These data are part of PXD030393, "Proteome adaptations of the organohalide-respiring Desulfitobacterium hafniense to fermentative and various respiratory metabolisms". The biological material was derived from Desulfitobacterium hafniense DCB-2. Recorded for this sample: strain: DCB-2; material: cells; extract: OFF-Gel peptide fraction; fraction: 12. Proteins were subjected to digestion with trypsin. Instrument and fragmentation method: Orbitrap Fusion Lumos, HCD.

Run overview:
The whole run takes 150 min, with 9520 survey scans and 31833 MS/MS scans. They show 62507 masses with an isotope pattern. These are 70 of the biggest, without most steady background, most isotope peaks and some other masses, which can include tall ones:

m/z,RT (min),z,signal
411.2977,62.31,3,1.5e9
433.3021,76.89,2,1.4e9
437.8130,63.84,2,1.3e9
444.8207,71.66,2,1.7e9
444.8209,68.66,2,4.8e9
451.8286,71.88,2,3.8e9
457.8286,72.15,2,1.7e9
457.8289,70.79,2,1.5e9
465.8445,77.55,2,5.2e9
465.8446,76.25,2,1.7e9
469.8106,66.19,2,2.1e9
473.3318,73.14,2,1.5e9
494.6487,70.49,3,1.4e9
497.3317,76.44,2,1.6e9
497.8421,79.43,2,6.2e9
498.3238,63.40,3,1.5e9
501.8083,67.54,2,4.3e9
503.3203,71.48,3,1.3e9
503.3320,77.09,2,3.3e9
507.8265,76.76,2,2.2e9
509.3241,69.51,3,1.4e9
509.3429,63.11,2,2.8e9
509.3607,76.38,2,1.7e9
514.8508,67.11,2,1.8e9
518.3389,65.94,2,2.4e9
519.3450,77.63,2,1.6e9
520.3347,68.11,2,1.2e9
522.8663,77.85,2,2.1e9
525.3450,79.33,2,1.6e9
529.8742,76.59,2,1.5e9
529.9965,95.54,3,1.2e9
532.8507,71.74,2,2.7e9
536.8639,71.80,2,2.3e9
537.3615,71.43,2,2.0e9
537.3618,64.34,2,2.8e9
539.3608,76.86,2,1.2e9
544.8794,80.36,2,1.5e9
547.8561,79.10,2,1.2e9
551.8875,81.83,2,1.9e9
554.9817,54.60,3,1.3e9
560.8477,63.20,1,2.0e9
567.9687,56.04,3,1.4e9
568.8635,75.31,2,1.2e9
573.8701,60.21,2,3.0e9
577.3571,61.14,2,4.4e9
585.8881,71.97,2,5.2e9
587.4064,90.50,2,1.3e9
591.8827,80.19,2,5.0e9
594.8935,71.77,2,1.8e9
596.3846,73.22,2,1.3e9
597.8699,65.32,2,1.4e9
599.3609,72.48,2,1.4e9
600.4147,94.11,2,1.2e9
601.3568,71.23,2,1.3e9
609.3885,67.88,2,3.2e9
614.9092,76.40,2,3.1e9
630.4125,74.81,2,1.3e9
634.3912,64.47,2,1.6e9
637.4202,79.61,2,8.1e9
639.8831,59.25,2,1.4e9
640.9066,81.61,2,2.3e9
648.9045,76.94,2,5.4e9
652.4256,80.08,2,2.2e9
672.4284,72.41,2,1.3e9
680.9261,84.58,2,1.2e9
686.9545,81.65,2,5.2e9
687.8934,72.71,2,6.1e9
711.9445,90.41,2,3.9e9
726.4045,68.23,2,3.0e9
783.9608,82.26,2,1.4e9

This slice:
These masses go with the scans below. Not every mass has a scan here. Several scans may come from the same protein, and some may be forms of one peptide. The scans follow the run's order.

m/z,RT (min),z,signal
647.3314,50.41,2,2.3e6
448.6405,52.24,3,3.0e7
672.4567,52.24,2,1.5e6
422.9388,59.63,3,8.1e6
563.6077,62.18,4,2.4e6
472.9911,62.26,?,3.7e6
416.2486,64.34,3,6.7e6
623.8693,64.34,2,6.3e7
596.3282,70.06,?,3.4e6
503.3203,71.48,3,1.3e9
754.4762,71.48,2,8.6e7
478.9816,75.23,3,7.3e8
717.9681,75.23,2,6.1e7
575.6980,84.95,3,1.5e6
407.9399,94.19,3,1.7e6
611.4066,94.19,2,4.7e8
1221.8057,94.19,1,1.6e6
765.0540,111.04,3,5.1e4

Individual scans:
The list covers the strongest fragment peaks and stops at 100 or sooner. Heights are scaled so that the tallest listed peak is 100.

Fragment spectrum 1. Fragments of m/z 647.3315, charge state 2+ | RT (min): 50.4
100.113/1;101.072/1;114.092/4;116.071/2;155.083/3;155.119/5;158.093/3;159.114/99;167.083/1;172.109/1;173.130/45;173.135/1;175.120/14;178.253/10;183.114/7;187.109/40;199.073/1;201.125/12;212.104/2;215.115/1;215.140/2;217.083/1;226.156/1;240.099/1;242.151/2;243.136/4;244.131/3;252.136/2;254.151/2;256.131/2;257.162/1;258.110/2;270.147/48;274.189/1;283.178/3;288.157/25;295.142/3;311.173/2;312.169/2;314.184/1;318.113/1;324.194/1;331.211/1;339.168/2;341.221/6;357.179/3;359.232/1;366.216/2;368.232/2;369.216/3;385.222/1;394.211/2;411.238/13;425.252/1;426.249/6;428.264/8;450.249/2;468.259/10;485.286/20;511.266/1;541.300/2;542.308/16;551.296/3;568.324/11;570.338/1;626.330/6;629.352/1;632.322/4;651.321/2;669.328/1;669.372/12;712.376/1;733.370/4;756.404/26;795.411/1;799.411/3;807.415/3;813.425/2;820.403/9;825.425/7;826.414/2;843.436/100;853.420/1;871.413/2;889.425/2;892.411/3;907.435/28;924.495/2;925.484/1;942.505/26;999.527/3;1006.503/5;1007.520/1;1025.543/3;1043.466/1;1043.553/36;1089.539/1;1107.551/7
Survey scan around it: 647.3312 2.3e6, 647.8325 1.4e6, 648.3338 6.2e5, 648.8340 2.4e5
Peak identities:
GP internal 155.083
y1-NH3 158.093
a2 159.114
VT-CO internal 173.130
y1 175.120
VT-H2O internal 183.114
b2 187.109
VT internal 201.125
GPG internal 212.104
PGV internal 254.151
y2-NH3 257.162
b3-H2O 270.147
y2 274.189
b3 288.157
GPGV internal 311.173
y3-NH3 314.184
y3 331.211
b4-H2O 369.216
y4-NH3 411.238
y4 428.264
y5-NH3 468.259
y5 485.286
y6-CH4SO 568.324
y6 632.322
y7-CH4SO 669.372
y7 733.370
y8-CH4SO 756.404
y8 820.403
y9-CH4SO 843.436
y9-H2O 889.425
y9 907.435
y10-CH4SO 942.505
y10 1006.503
y11-CH4SO 1043.553
y11-H2O 1089.539
y11 1107.551
Best match: SVTVSSTM(ox)GPGVR
Reliability: 0.99
Protein: Large ribosomal subunit protein uL1 (rplA, B8G1V1)

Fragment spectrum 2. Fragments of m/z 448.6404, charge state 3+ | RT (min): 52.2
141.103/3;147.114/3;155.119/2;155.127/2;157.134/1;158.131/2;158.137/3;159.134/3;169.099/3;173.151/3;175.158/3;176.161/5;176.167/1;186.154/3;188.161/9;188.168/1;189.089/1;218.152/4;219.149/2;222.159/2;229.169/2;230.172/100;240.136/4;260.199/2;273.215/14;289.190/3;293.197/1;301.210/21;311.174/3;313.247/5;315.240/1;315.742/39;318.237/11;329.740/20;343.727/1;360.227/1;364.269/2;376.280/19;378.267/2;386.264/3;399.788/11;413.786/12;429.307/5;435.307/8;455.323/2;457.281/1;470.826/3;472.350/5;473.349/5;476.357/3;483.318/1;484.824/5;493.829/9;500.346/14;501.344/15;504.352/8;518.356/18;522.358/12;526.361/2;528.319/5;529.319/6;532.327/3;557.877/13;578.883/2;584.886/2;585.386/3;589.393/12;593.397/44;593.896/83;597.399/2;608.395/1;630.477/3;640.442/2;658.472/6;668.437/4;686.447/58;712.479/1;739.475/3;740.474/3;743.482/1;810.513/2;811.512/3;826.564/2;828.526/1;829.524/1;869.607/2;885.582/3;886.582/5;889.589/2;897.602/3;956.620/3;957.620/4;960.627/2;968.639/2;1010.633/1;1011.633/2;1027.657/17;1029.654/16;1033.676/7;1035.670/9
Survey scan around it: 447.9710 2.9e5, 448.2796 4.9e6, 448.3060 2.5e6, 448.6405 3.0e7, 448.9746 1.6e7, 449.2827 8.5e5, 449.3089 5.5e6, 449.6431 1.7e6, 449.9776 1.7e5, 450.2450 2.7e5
Peak identities:
intact tag 230.172
PAA internal 240.136
a1 273.215
b1 301.210
PAAA internal 311.174
b2^2 329.740
y5^2 343.727
y1 376.280
b3^2 378.267
b4^2 413.786
y2-H2O 429.307
b6^2 484.824
y3-H2O 500.346
y3 518.356
y6^2 522.358
K(tmt)PA internal 526.361
y4 589.393
K(tmt)PAA internal 597.399
a2 630.477
b2 658.472
y5 686.447
b4 826.564
a5 869.607
b5 897.602
b6 968.639
Best match: (tmt)-AK(tmt)PAAAK(tmt)
Reliability: 0.99
Protein: Large ribosomal subunit protein uL1 (rplA, B8G1V1)

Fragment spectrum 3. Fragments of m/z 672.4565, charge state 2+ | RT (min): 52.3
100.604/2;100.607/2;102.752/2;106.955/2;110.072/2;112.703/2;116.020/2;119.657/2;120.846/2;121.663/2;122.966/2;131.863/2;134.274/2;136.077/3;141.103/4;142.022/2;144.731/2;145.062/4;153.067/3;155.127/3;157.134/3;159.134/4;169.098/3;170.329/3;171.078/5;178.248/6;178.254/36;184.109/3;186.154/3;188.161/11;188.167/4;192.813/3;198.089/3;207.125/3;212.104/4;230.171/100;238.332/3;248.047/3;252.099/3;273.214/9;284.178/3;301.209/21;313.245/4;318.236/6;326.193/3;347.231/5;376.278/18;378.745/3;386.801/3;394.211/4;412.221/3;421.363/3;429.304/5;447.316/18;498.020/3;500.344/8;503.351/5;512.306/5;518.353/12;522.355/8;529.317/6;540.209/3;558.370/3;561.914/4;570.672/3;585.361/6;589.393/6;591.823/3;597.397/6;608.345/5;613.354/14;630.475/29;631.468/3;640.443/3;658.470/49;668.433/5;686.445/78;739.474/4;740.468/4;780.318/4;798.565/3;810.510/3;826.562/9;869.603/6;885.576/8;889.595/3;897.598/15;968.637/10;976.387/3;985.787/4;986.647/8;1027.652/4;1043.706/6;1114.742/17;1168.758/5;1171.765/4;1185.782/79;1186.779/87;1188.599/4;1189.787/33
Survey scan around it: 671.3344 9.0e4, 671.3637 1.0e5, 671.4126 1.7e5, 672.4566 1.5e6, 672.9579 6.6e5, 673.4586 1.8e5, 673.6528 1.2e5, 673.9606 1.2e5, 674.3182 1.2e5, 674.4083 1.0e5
Same neutral mass as scan 2, in a different charge state and at about the same time. Shared peaks include scan 2's b4, b5, b6, y1, y3, y4, y5 and y6^2.
Peak identities:
intact tag 230.171
a1 273.214
b1 301.209
y1 376.278
y2-H2O 429.304
y2 447.316
y3-H2O 500.344
y3 518.353
y6^2 522.355
y4 589.393
K(tmt)PAA internal 597.397
a2 630.475
b2 658.470
y5 686.445
a4 798.565
b4 826.562
a5 869.603
b5 897.598
b6 968.637
y6 1043.706
Best match: (tmt)-AK(tmt)PAAAK(tmt)
Reliability: 0.99
Protein: Large ribosomal subunit protein uL1 (rplA, B8G1V1)

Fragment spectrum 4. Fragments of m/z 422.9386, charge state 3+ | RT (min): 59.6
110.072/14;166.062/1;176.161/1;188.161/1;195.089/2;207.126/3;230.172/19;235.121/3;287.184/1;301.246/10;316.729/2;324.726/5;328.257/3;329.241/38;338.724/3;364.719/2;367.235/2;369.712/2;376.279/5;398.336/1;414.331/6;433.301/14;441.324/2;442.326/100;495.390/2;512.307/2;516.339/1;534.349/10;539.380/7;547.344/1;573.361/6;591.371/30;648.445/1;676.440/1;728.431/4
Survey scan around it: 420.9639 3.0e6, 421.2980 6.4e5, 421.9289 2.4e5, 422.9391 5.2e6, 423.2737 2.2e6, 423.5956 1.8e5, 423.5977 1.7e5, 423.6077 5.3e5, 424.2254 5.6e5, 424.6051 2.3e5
Peak identities:
imm. H 110.072
HG internal 195.089
PH-CO internal 207.126
intact tag 230.172
PH internal 235.121
y4-H2O^2 287.184
a1 301.246
b1 329.241
b4^2 338.724
y5^2 364.719
b5^2 367.235
y1 376.279
a2 414.331
y2 433.301
b2 442.326
y3-H2O 516.339
y3 534.349
b3 539.380
y4-H2O 573.361
y4 591.371
a4 648.445
b4 676.440
y5 728.431
Best match: (tmt)-VLPHGTGK(tmt)
Reliability: 0.99
Protein: Large ribosomal subunit protein uL1 (rplA, B8G1V1)

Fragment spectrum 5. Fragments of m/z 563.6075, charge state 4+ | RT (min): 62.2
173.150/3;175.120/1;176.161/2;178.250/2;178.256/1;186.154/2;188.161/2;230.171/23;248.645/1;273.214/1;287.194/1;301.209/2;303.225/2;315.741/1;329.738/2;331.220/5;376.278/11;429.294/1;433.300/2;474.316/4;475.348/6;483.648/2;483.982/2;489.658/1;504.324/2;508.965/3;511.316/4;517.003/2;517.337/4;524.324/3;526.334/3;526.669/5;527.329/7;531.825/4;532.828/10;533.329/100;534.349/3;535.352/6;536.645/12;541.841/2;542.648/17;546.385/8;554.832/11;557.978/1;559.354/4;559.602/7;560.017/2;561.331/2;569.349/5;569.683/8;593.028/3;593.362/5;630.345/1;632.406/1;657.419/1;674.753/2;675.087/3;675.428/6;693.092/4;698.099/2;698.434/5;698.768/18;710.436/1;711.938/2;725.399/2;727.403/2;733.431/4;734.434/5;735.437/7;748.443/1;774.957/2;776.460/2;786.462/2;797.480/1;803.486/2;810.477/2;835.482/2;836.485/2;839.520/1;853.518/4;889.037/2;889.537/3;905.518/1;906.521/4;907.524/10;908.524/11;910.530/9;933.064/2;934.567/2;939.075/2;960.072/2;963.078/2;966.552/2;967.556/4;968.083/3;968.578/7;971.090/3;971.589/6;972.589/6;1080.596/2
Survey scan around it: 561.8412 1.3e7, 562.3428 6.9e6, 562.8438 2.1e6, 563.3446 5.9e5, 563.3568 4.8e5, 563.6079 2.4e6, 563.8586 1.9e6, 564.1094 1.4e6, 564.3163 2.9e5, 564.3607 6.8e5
Peak identities:
intact tag 230.171
a1 273.214
b1 301.209
b2^2 329.738
y1 376.278
b6^3 429.294
y2 475.348
b7^3 483.648
b7^3 13C 483.982
b8^3 526.334
b8^3 13C 526.669
y3 546.385
precursor-NH3^4 559.354
precursor-NH3^4 13C 559.602
b9^3 569.349
b9^3 13C 569.683
b10^3 593.028
b10^3 13C 593.362
y4-H2O 657.419
y4 675.428
y5-NH3 786.462
y10^2 797.480
y5 803.486
b9^2 853.518
b10^2 889.037
b10^2 13C 889.537
y6 966.552
y7 1080.596
Best match: (tmt)-AK(tmt)VGK(tmt)NYQEAVK(tmt)
Reliability: 0.90
Protein: Large ribosomal subunit protein uL1 (rplA, B8G1V1)

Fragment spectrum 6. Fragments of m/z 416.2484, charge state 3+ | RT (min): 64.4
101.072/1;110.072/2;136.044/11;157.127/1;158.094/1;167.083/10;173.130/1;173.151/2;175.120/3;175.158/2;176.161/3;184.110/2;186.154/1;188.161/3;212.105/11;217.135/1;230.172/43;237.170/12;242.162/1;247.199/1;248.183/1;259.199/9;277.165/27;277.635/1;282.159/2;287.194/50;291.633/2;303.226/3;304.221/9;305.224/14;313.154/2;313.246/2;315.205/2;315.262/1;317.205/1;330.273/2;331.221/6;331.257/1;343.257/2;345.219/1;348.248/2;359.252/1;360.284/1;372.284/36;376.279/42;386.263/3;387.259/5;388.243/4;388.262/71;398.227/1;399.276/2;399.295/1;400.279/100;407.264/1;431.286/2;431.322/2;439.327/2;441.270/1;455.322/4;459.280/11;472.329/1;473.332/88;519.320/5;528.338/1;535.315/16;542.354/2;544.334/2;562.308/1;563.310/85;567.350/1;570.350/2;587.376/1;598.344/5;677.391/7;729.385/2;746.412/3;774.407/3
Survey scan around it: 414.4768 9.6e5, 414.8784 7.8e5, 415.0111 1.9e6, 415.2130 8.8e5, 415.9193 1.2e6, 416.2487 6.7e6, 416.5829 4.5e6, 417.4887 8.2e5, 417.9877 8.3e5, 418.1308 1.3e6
Peak identities:
PN-CO internal 184.110
PN internal 212.105
intact tag 230.172
y2^2 237.170
a1 259.199
b1 287.194
y1-NH3 359.252
a2 372.284
y1 376.279
b2 400.279
y2-H2O 455.322
y2 473.332
a3 535.315
b3 563.310
y3-NH3 570.350
y3 587.376
a5 746.412
b5 774.407
Best match: (tmt)-GLM(diox)PNPK(tmt)
Reliability: 0.90
Protein: Large ribosomal subunit protein uL1 (rplA, B8G1V1)

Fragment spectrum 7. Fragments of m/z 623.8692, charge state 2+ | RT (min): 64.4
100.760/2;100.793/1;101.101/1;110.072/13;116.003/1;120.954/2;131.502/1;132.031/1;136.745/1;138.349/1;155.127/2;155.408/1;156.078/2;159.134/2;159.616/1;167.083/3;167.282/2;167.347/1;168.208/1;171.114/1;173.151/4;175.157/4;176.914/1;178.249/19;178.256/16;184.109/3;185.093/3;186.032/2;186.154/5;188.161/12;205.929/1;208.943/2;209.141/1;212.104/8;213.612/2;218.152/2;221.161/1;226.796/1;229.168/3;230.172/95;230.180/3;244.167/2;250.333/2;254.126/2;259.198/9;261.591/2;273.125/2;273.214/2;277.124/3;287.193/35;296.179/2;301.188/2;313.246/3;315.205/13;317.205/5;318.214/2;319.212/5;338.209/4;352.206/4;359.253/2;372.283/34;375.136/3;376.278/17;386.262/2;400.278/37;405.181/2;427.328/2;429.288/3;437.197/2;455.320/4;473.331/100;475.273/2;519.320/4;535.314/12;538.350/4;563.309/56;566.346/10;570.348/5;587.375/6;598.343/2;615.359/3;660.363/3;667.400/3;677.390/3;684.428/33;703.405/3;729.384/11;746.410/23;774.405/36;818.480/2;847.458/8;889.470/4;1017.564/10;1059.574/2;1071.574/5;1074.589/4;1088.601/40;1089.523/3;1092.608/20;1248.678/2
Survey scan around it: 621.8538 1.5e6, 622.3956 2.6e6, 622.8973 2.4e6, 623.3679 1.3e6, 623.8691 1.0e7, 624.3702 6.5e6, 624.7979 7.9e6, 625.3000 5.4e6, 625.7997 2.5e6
Same neutral mass as scan 6, in a different charge state and at about the same time. Shared peaks include that scan's b1, b2, b3, b5, y1, y2 and y3.
Peak identities:
PN-CO internal 184.109
PN internal 212.104
intact tag 230.172
a1 259.198
LM(diox) internal 277.124
b1 287.193
y1-NH3 359.253
a2 372.283
M(diox)PN internal 375.136
y1 376.278
b2 400.278
y2-H2O 455.320
y2 473.331
a3 535.314
b3 563.309
y3-NH3 570.348
y3 587.375
precursor-NH3^2 615.359
b4 660.363
y4-NH3 667.400
y4 684.428
a5 746.410
b5 774.405
y5 847.458
Best match: (tmt)-GLM(diox)PNPK(tmt)
Reliability: 0.90
Protein: Large ribosomal subunit protein uL1 (rplA, B8G1V1)

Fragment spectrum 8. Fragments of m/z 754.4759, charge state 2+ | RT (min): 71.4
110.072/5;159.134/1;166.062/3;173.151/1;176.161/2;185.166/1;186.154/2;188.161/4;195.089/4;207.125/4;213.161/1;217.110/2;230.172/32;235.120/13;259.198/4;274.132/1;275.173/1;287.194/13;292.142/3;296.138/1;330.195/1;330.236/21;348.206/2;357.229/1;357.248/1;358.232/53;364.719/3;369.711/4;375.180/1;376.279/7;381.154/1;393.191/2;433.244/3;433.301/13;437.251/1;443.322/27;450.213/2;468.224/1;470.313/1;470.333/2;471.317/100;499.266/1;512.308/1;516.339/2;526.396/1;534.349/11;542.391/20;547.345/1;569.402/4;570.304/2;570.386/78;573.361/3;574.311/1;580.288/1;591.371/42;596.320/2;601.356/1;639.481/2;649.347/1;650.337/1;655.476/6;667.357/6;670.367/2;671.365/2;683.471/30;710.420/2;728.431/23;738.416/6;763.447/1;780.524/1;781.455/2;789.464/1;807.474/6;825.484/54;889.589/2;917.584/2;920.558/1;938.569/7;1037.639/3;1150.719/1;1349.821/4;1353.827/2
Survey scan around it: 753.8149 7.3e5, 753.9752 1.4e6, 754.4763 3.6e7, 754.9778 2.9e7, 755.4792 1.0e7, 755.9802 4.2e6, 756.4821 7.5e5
Compared with scan 4, the neutral mass is about 241.14 Da heavier. The peaks in common include that scan's y1, y2, y3, y4, y5 and y5^2. Moved by the same mass: scan 4's b1 to 570.386 (b4 here), b2 to 683.471 (b5 here), b3 to 780.524 (b6 here), b4 to 917.584 (b7 here).
Peak identities:
imm. H 110.072
LV-CO internal 185.166
HG internal 195.089
PH-CO internal 207.125
LV internal 213.161
intact tag 230.172
PH internal 235.120
a1 259.198
b1 287.194
PHG internal 292.142
HGT internal 296.138
a2 330.236
LPH internal 348.206
b2 358.232
y5^2 364.719
y1 376.279
PHGT internal 393.191
y2 433.301
a3 443.322
PHGTG internal 450.213
b3 471.317
y3-H2O 516.339
y3 534.349
a4 542.391
b4 570.386
y4-H2O 573.361
y4 591.371
a5 655.476
b5 683.471
y5-H2O 710.420
y5 728.431
b6 780.524
y6-H2O 807.474
y6 825.484
a7 889.589
b7 917.584
y7-H2O 920.558
y7 938.569
y8 1037.639
y9 1150.719
Best match: (tmt)-GALVLPHGTGK(tmt)
Reliability: 0.99
Protein: Large ribosomal subunit protein uL1 (rplA, B8G1V1)

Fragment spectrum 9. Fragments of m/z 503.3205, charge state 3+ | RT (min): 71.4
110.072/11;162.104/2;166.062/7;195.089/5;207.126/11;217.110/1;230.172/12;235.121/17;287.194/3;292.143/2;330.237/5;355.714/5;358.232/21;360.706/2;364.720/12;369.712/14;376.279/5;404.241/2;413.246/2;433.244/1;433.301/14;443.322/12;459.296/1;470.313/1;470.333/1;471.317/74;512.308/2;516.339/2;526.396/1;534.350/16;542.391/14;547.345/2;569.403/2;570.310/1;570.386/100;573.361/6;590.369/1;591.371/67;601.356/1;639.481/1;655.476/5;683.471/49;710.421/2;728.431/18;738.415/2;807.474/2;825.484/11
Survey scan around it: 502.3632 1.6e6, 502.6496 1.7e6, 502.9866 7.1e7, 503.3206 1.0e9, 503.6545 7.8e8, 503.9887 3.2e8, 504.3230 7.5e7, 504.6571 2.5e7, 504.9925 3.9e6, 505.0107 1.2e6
Same neutral mass as scan 8, in a different charge state and at about the same time. The peaks in common include that scan's b5, y1, y2, y3, y4, y5, y5^2 and y6.
Peak identities:
imm. H 110.072
HG internal 195.089
PH-CO internal 207.126
intact tag 230.172
PH internal 235.121
b1 287.194
PHG internal 292.143
a2 330.237
y5-H2O^2 355.714
b2 358.232
y5^2 364.720
y1 376.279
y6-H2O^2 404.241
y6^2 413.246
y2 433.301
a3 443.322
b7^2 459.296
b3 471.317
y3-H2O 516.339
y3 534.350
a4 542.391
b4 570.386
y4-H2O 573.361
y4 591.371
a5 655.476
b5 683.471
y5-H2O 710.421
y5 728.431
y6-H2O 807.474
y6 825.484
Best match: (tmt)-GALVLPHGTGK(tmt)
Reliability: 0.99
Protein: Large ribosomal subunit protein uL1 (rplA, B8G1V1)

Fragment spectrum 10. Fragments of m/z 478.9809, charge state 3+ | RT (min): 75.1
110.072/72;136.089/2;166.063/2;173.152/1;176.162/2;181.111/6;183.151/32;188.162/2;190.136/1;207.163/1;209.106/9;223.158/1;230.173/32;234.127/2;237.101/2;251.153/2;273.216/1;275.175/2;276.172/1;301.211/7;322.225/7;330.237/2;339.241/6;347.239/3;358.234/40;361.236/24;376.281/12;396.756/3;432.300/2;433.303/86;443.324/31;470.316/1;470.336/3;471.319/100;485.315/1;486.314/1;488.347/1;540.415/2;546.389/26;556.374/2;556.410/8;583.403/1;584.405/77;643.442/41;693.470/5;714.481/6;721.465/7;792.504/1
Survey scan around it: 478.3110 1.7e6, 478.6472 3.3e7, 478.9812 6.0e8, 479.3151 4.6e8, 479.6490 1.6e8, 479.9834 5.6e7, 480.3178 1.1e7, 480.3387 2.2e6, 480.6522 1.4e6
Peak identities:
imm. H 110.072
HA-CO internal 181.111
HA internal 209.106
IH-CO internal 223.158
intact tag 230.173
IH internal 251.153
a1 273.216
b1 301.211
y4^2 322.225
a2 330.237
b2 358.234
b5^2 361.236
y1 376.281
b6^2 396.756
y2 433.303
a3 443.324
b3 471.319
y3 546.389
a4 556.410
b4 584.405
y4 643.442
a5 693.470
y5 714.481
b5 721.465
b6 792.504
Best match: (tmt)-AGIIHAPIGK(tmt)
Reliability: 0.99
Protein: Large ribosomal subunit protein uL1 (rplA, B8G1V1)

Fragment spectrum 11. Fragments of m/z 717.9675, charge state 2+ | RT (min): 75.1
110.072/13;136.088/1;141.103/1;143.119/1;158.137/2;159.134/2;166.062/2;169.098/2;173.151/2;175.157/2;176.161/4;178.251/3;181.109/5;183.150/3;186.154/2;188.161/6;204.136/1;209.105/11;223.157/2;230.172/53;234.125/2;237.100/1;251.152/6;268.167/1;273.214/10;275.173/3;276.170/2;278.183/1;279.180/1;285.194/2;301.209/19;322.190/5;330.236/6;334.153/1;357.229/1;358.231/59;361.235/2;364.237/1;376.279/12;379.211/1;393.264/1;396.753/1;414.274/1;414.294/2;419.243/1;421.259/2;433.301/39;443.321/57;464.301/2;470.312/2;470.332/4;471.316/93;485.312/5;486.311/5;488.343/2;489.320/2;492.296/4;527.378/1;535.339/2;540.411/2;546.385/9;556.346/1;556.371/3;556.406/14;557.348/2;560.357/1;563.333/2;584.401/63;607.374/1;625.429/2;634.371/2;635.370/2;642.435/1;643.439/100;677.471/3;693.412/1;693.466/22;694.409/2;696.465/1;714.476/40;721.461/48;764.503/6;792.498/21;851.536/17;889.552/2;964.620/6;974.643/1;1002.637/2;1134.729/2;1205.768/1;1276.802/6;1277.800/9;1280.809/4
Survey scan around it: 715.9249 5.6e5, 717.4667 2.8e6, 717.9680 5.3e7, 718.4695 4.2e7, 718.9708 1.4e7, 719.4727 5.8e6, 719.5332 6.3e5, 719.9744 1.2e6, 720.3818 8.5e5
The same neutral mass as scan 10, in a different charge state and at about the same time. The peaks in common include that scan's b5^2, b6, b6^2, y1, y2, y3, y4 and y5.
Peak identities:
imm. H 110.072
AP-CO internal 141.103
AP internal 169.098
HA-CO internal 181.109
HA internal 209.105
IH-CO internal 223.157
intact tag 230.172
IH internal 251.152
PIG internal 268.167
a1 273.214
b1 301.209
IHA internal 322.190
a2 330.236
b2 358.231
b5^2 361.235
IIH internal 364.237
y1 376.279
b6^2 396.753
IHAP internal 419.243
GIIH internal 421.259
y2 433.301
a3 443.321
b3 471.316
y3 546.385
a4 556.406
b4 584.401
y4-H2O 625.429
y4 643.439
a5 693.466
y5 714.476
b5 721.461
a6 764.503
b6 792.498
y6 851.536
b7 889.552
y7 964.620
a8 974.643
b8 1002.637
y9 1134.729
Best match: (tmt)-AGIIHAPIGK(tmt)
Reliability: 0.99
Protein: Large ribosomal subunit protein uL1 (rplA, B8G1V1)

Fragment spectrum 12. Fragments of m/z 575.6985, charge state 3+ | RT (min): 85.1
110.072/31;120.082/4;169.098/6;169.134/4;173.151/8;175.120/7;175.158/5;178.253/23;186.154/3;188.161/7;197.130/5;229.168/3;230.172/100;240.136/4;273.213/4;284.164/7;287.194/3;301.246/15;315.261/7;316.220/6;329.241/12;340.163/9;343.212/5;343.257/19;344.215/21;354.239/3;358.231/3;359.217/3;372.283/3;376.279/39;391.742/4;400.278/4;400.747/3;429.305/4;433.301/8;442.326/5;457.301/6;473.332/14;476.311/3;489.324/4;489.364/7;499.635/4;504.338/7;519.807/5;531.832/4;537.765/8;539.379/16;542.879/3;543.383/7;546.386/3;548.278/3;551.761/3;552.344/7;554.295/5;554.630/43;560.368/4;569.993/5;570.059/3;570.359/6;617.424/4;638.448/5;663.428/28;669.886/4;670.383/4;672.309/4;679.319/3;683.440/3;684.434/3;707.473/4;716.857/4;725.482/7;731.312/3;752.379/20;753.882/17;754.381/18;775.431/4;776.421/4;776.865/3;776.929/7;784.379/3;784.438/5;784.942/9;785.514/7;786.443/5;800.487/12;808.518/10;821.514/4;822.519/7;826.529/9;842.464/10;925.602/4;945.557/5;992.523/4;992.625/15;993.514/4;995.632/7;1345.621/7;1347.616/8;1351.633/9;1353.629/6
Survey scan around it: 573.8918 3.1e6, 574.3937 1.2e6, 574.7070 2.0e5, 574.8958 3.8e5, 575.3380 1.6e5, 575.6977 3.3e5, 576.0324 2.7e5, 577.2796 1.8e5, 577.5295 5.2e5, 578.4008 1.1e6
Peak identities:
imm. H 110.072
intact tag 230.172
a1 315.261
b1 343.257
y1 376.279
y5-H2O^2 391.742
y5^2 400.747
y2 489.364
b8^2 531.832
b3 539.379
b4 638.448
y4 663.428
b5-H2O 707.473
b5 725.482
y5 800.487
b6-H2O 808.518
b6 826.529
b7 925.602
Best match: (tmt)-LPVVSTVHSSLK(tmt)
Reliability: 0.99
Protein: Glycosyl transferase group 1 (Dhaf_4759, B8FZ02)

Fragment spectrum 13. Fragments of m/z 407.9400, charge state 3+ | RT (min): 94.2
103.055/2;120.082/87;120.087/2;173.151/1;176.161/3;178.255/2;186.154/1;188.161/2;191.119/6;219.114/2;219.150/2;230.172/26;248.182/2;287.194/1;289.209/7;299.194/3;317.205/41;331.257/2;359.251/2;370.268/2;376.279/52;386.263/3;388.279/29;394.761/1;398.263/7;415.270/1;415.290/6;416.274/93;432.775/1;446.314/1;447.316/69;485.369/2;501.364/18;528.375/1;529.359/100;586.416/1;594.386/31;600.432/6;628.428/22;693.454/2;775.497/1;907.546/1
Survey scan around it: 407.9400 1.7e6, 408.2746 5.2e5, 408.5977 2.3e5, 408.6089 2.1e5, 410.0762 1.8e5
Peak identities:
imm. F 120.082
FA-CO internal 191.119
FA internal 219.114
intact tag 230.172
a1 289.209
b1 317.205
y1-NH3 359.251
y1 376.279
a2 388.279
b2-H2O 398.263
b2 416.274
y2 447.316
a3 501.364
b3 529.359
y3 594.386
a4 600.432
b4 628.428
y4 693.454
b5 775.497
Best match: (tmt)-SVLVFAK(tmt)
Reliability: 0.99
Protein: Large ribosomal subunit protein uL1 (rplA, B8G1V1)

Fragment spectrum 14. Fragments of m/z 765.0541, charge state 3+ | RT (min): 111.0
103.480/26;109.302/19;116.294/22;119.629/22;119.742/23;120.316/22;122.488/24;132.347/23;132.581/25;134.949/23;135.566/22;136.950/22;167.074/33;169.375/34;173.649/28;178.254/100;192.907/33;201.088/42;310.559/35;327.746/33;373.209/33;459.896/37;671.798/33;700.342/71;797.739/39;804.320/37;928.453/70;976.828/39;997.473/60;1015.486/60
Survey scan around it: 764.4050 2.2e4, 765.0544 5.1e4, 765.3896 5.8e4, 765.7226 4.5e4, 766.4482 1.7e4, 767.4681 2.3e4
Peak identities: none made
Best match: no reliable match

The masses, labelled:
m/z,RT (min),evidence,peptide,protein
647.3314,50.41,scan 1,SVTVSSTM(ox)GPGVR,rplA
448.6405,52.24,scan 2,(tmt)-AK(tmt)PAAAK(tmt),rplA
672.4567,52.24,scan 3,(tmt)-AK(tmt)PAAAK(tmt),rplA
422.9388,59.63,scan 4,(tmt)-VLPHGTGK(tmt),rplA
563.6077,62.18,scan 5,(tmt)-AK(tmt)VGK(tmt)NYQEAVK(tmt),rplA
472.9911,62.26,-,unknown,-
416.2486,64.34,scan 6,(tmt)-GLM(diox)PNPK(tmt),rplA
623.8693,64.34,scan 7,(tmt)-GLM(diox)PNPK(tmt),rplA
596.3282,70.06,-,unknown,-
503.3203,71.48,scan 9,(tmt)-GALVLPHGTGK(tmt),rplA
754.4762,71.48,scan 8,(tmt)-GALVLPHGTGK(tmt),rplA
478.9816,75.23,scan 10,(tmt)-AGIIHAPIGK(tmt),rplA
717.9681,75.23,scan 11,(tmt)-AGIIHAPIGK(tmt),rplA
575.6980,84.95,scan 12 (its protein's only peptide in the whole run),(tmt)-LPVVSTVHSSLK(tmt),Glycosyl transferase group 1 (B8FZ02) (rests on one peptide)
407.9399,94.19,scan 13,(tmt)-SVLVFAK(tmt),rplA
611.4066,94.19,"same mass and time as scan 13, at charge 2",(tmt)-SVLVFAK(tmt),rplA
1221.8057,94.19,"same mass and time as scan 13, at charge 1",(tmt)-SVLVFAK(tmt),rplA
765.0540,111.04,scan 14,unknown,-

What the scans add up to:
- Scans 1, 2, 3, 4, 5, 6, 7, 8, 9, 10, 11 and 13: 8 peptides of Large ribosomal subunit protein uL1 (rplA, B8G1V1). These scans cover residues 2-13, 61-71, 74-80, 135-141, 168-177, 199-205 and 211-223 of its 230 residues.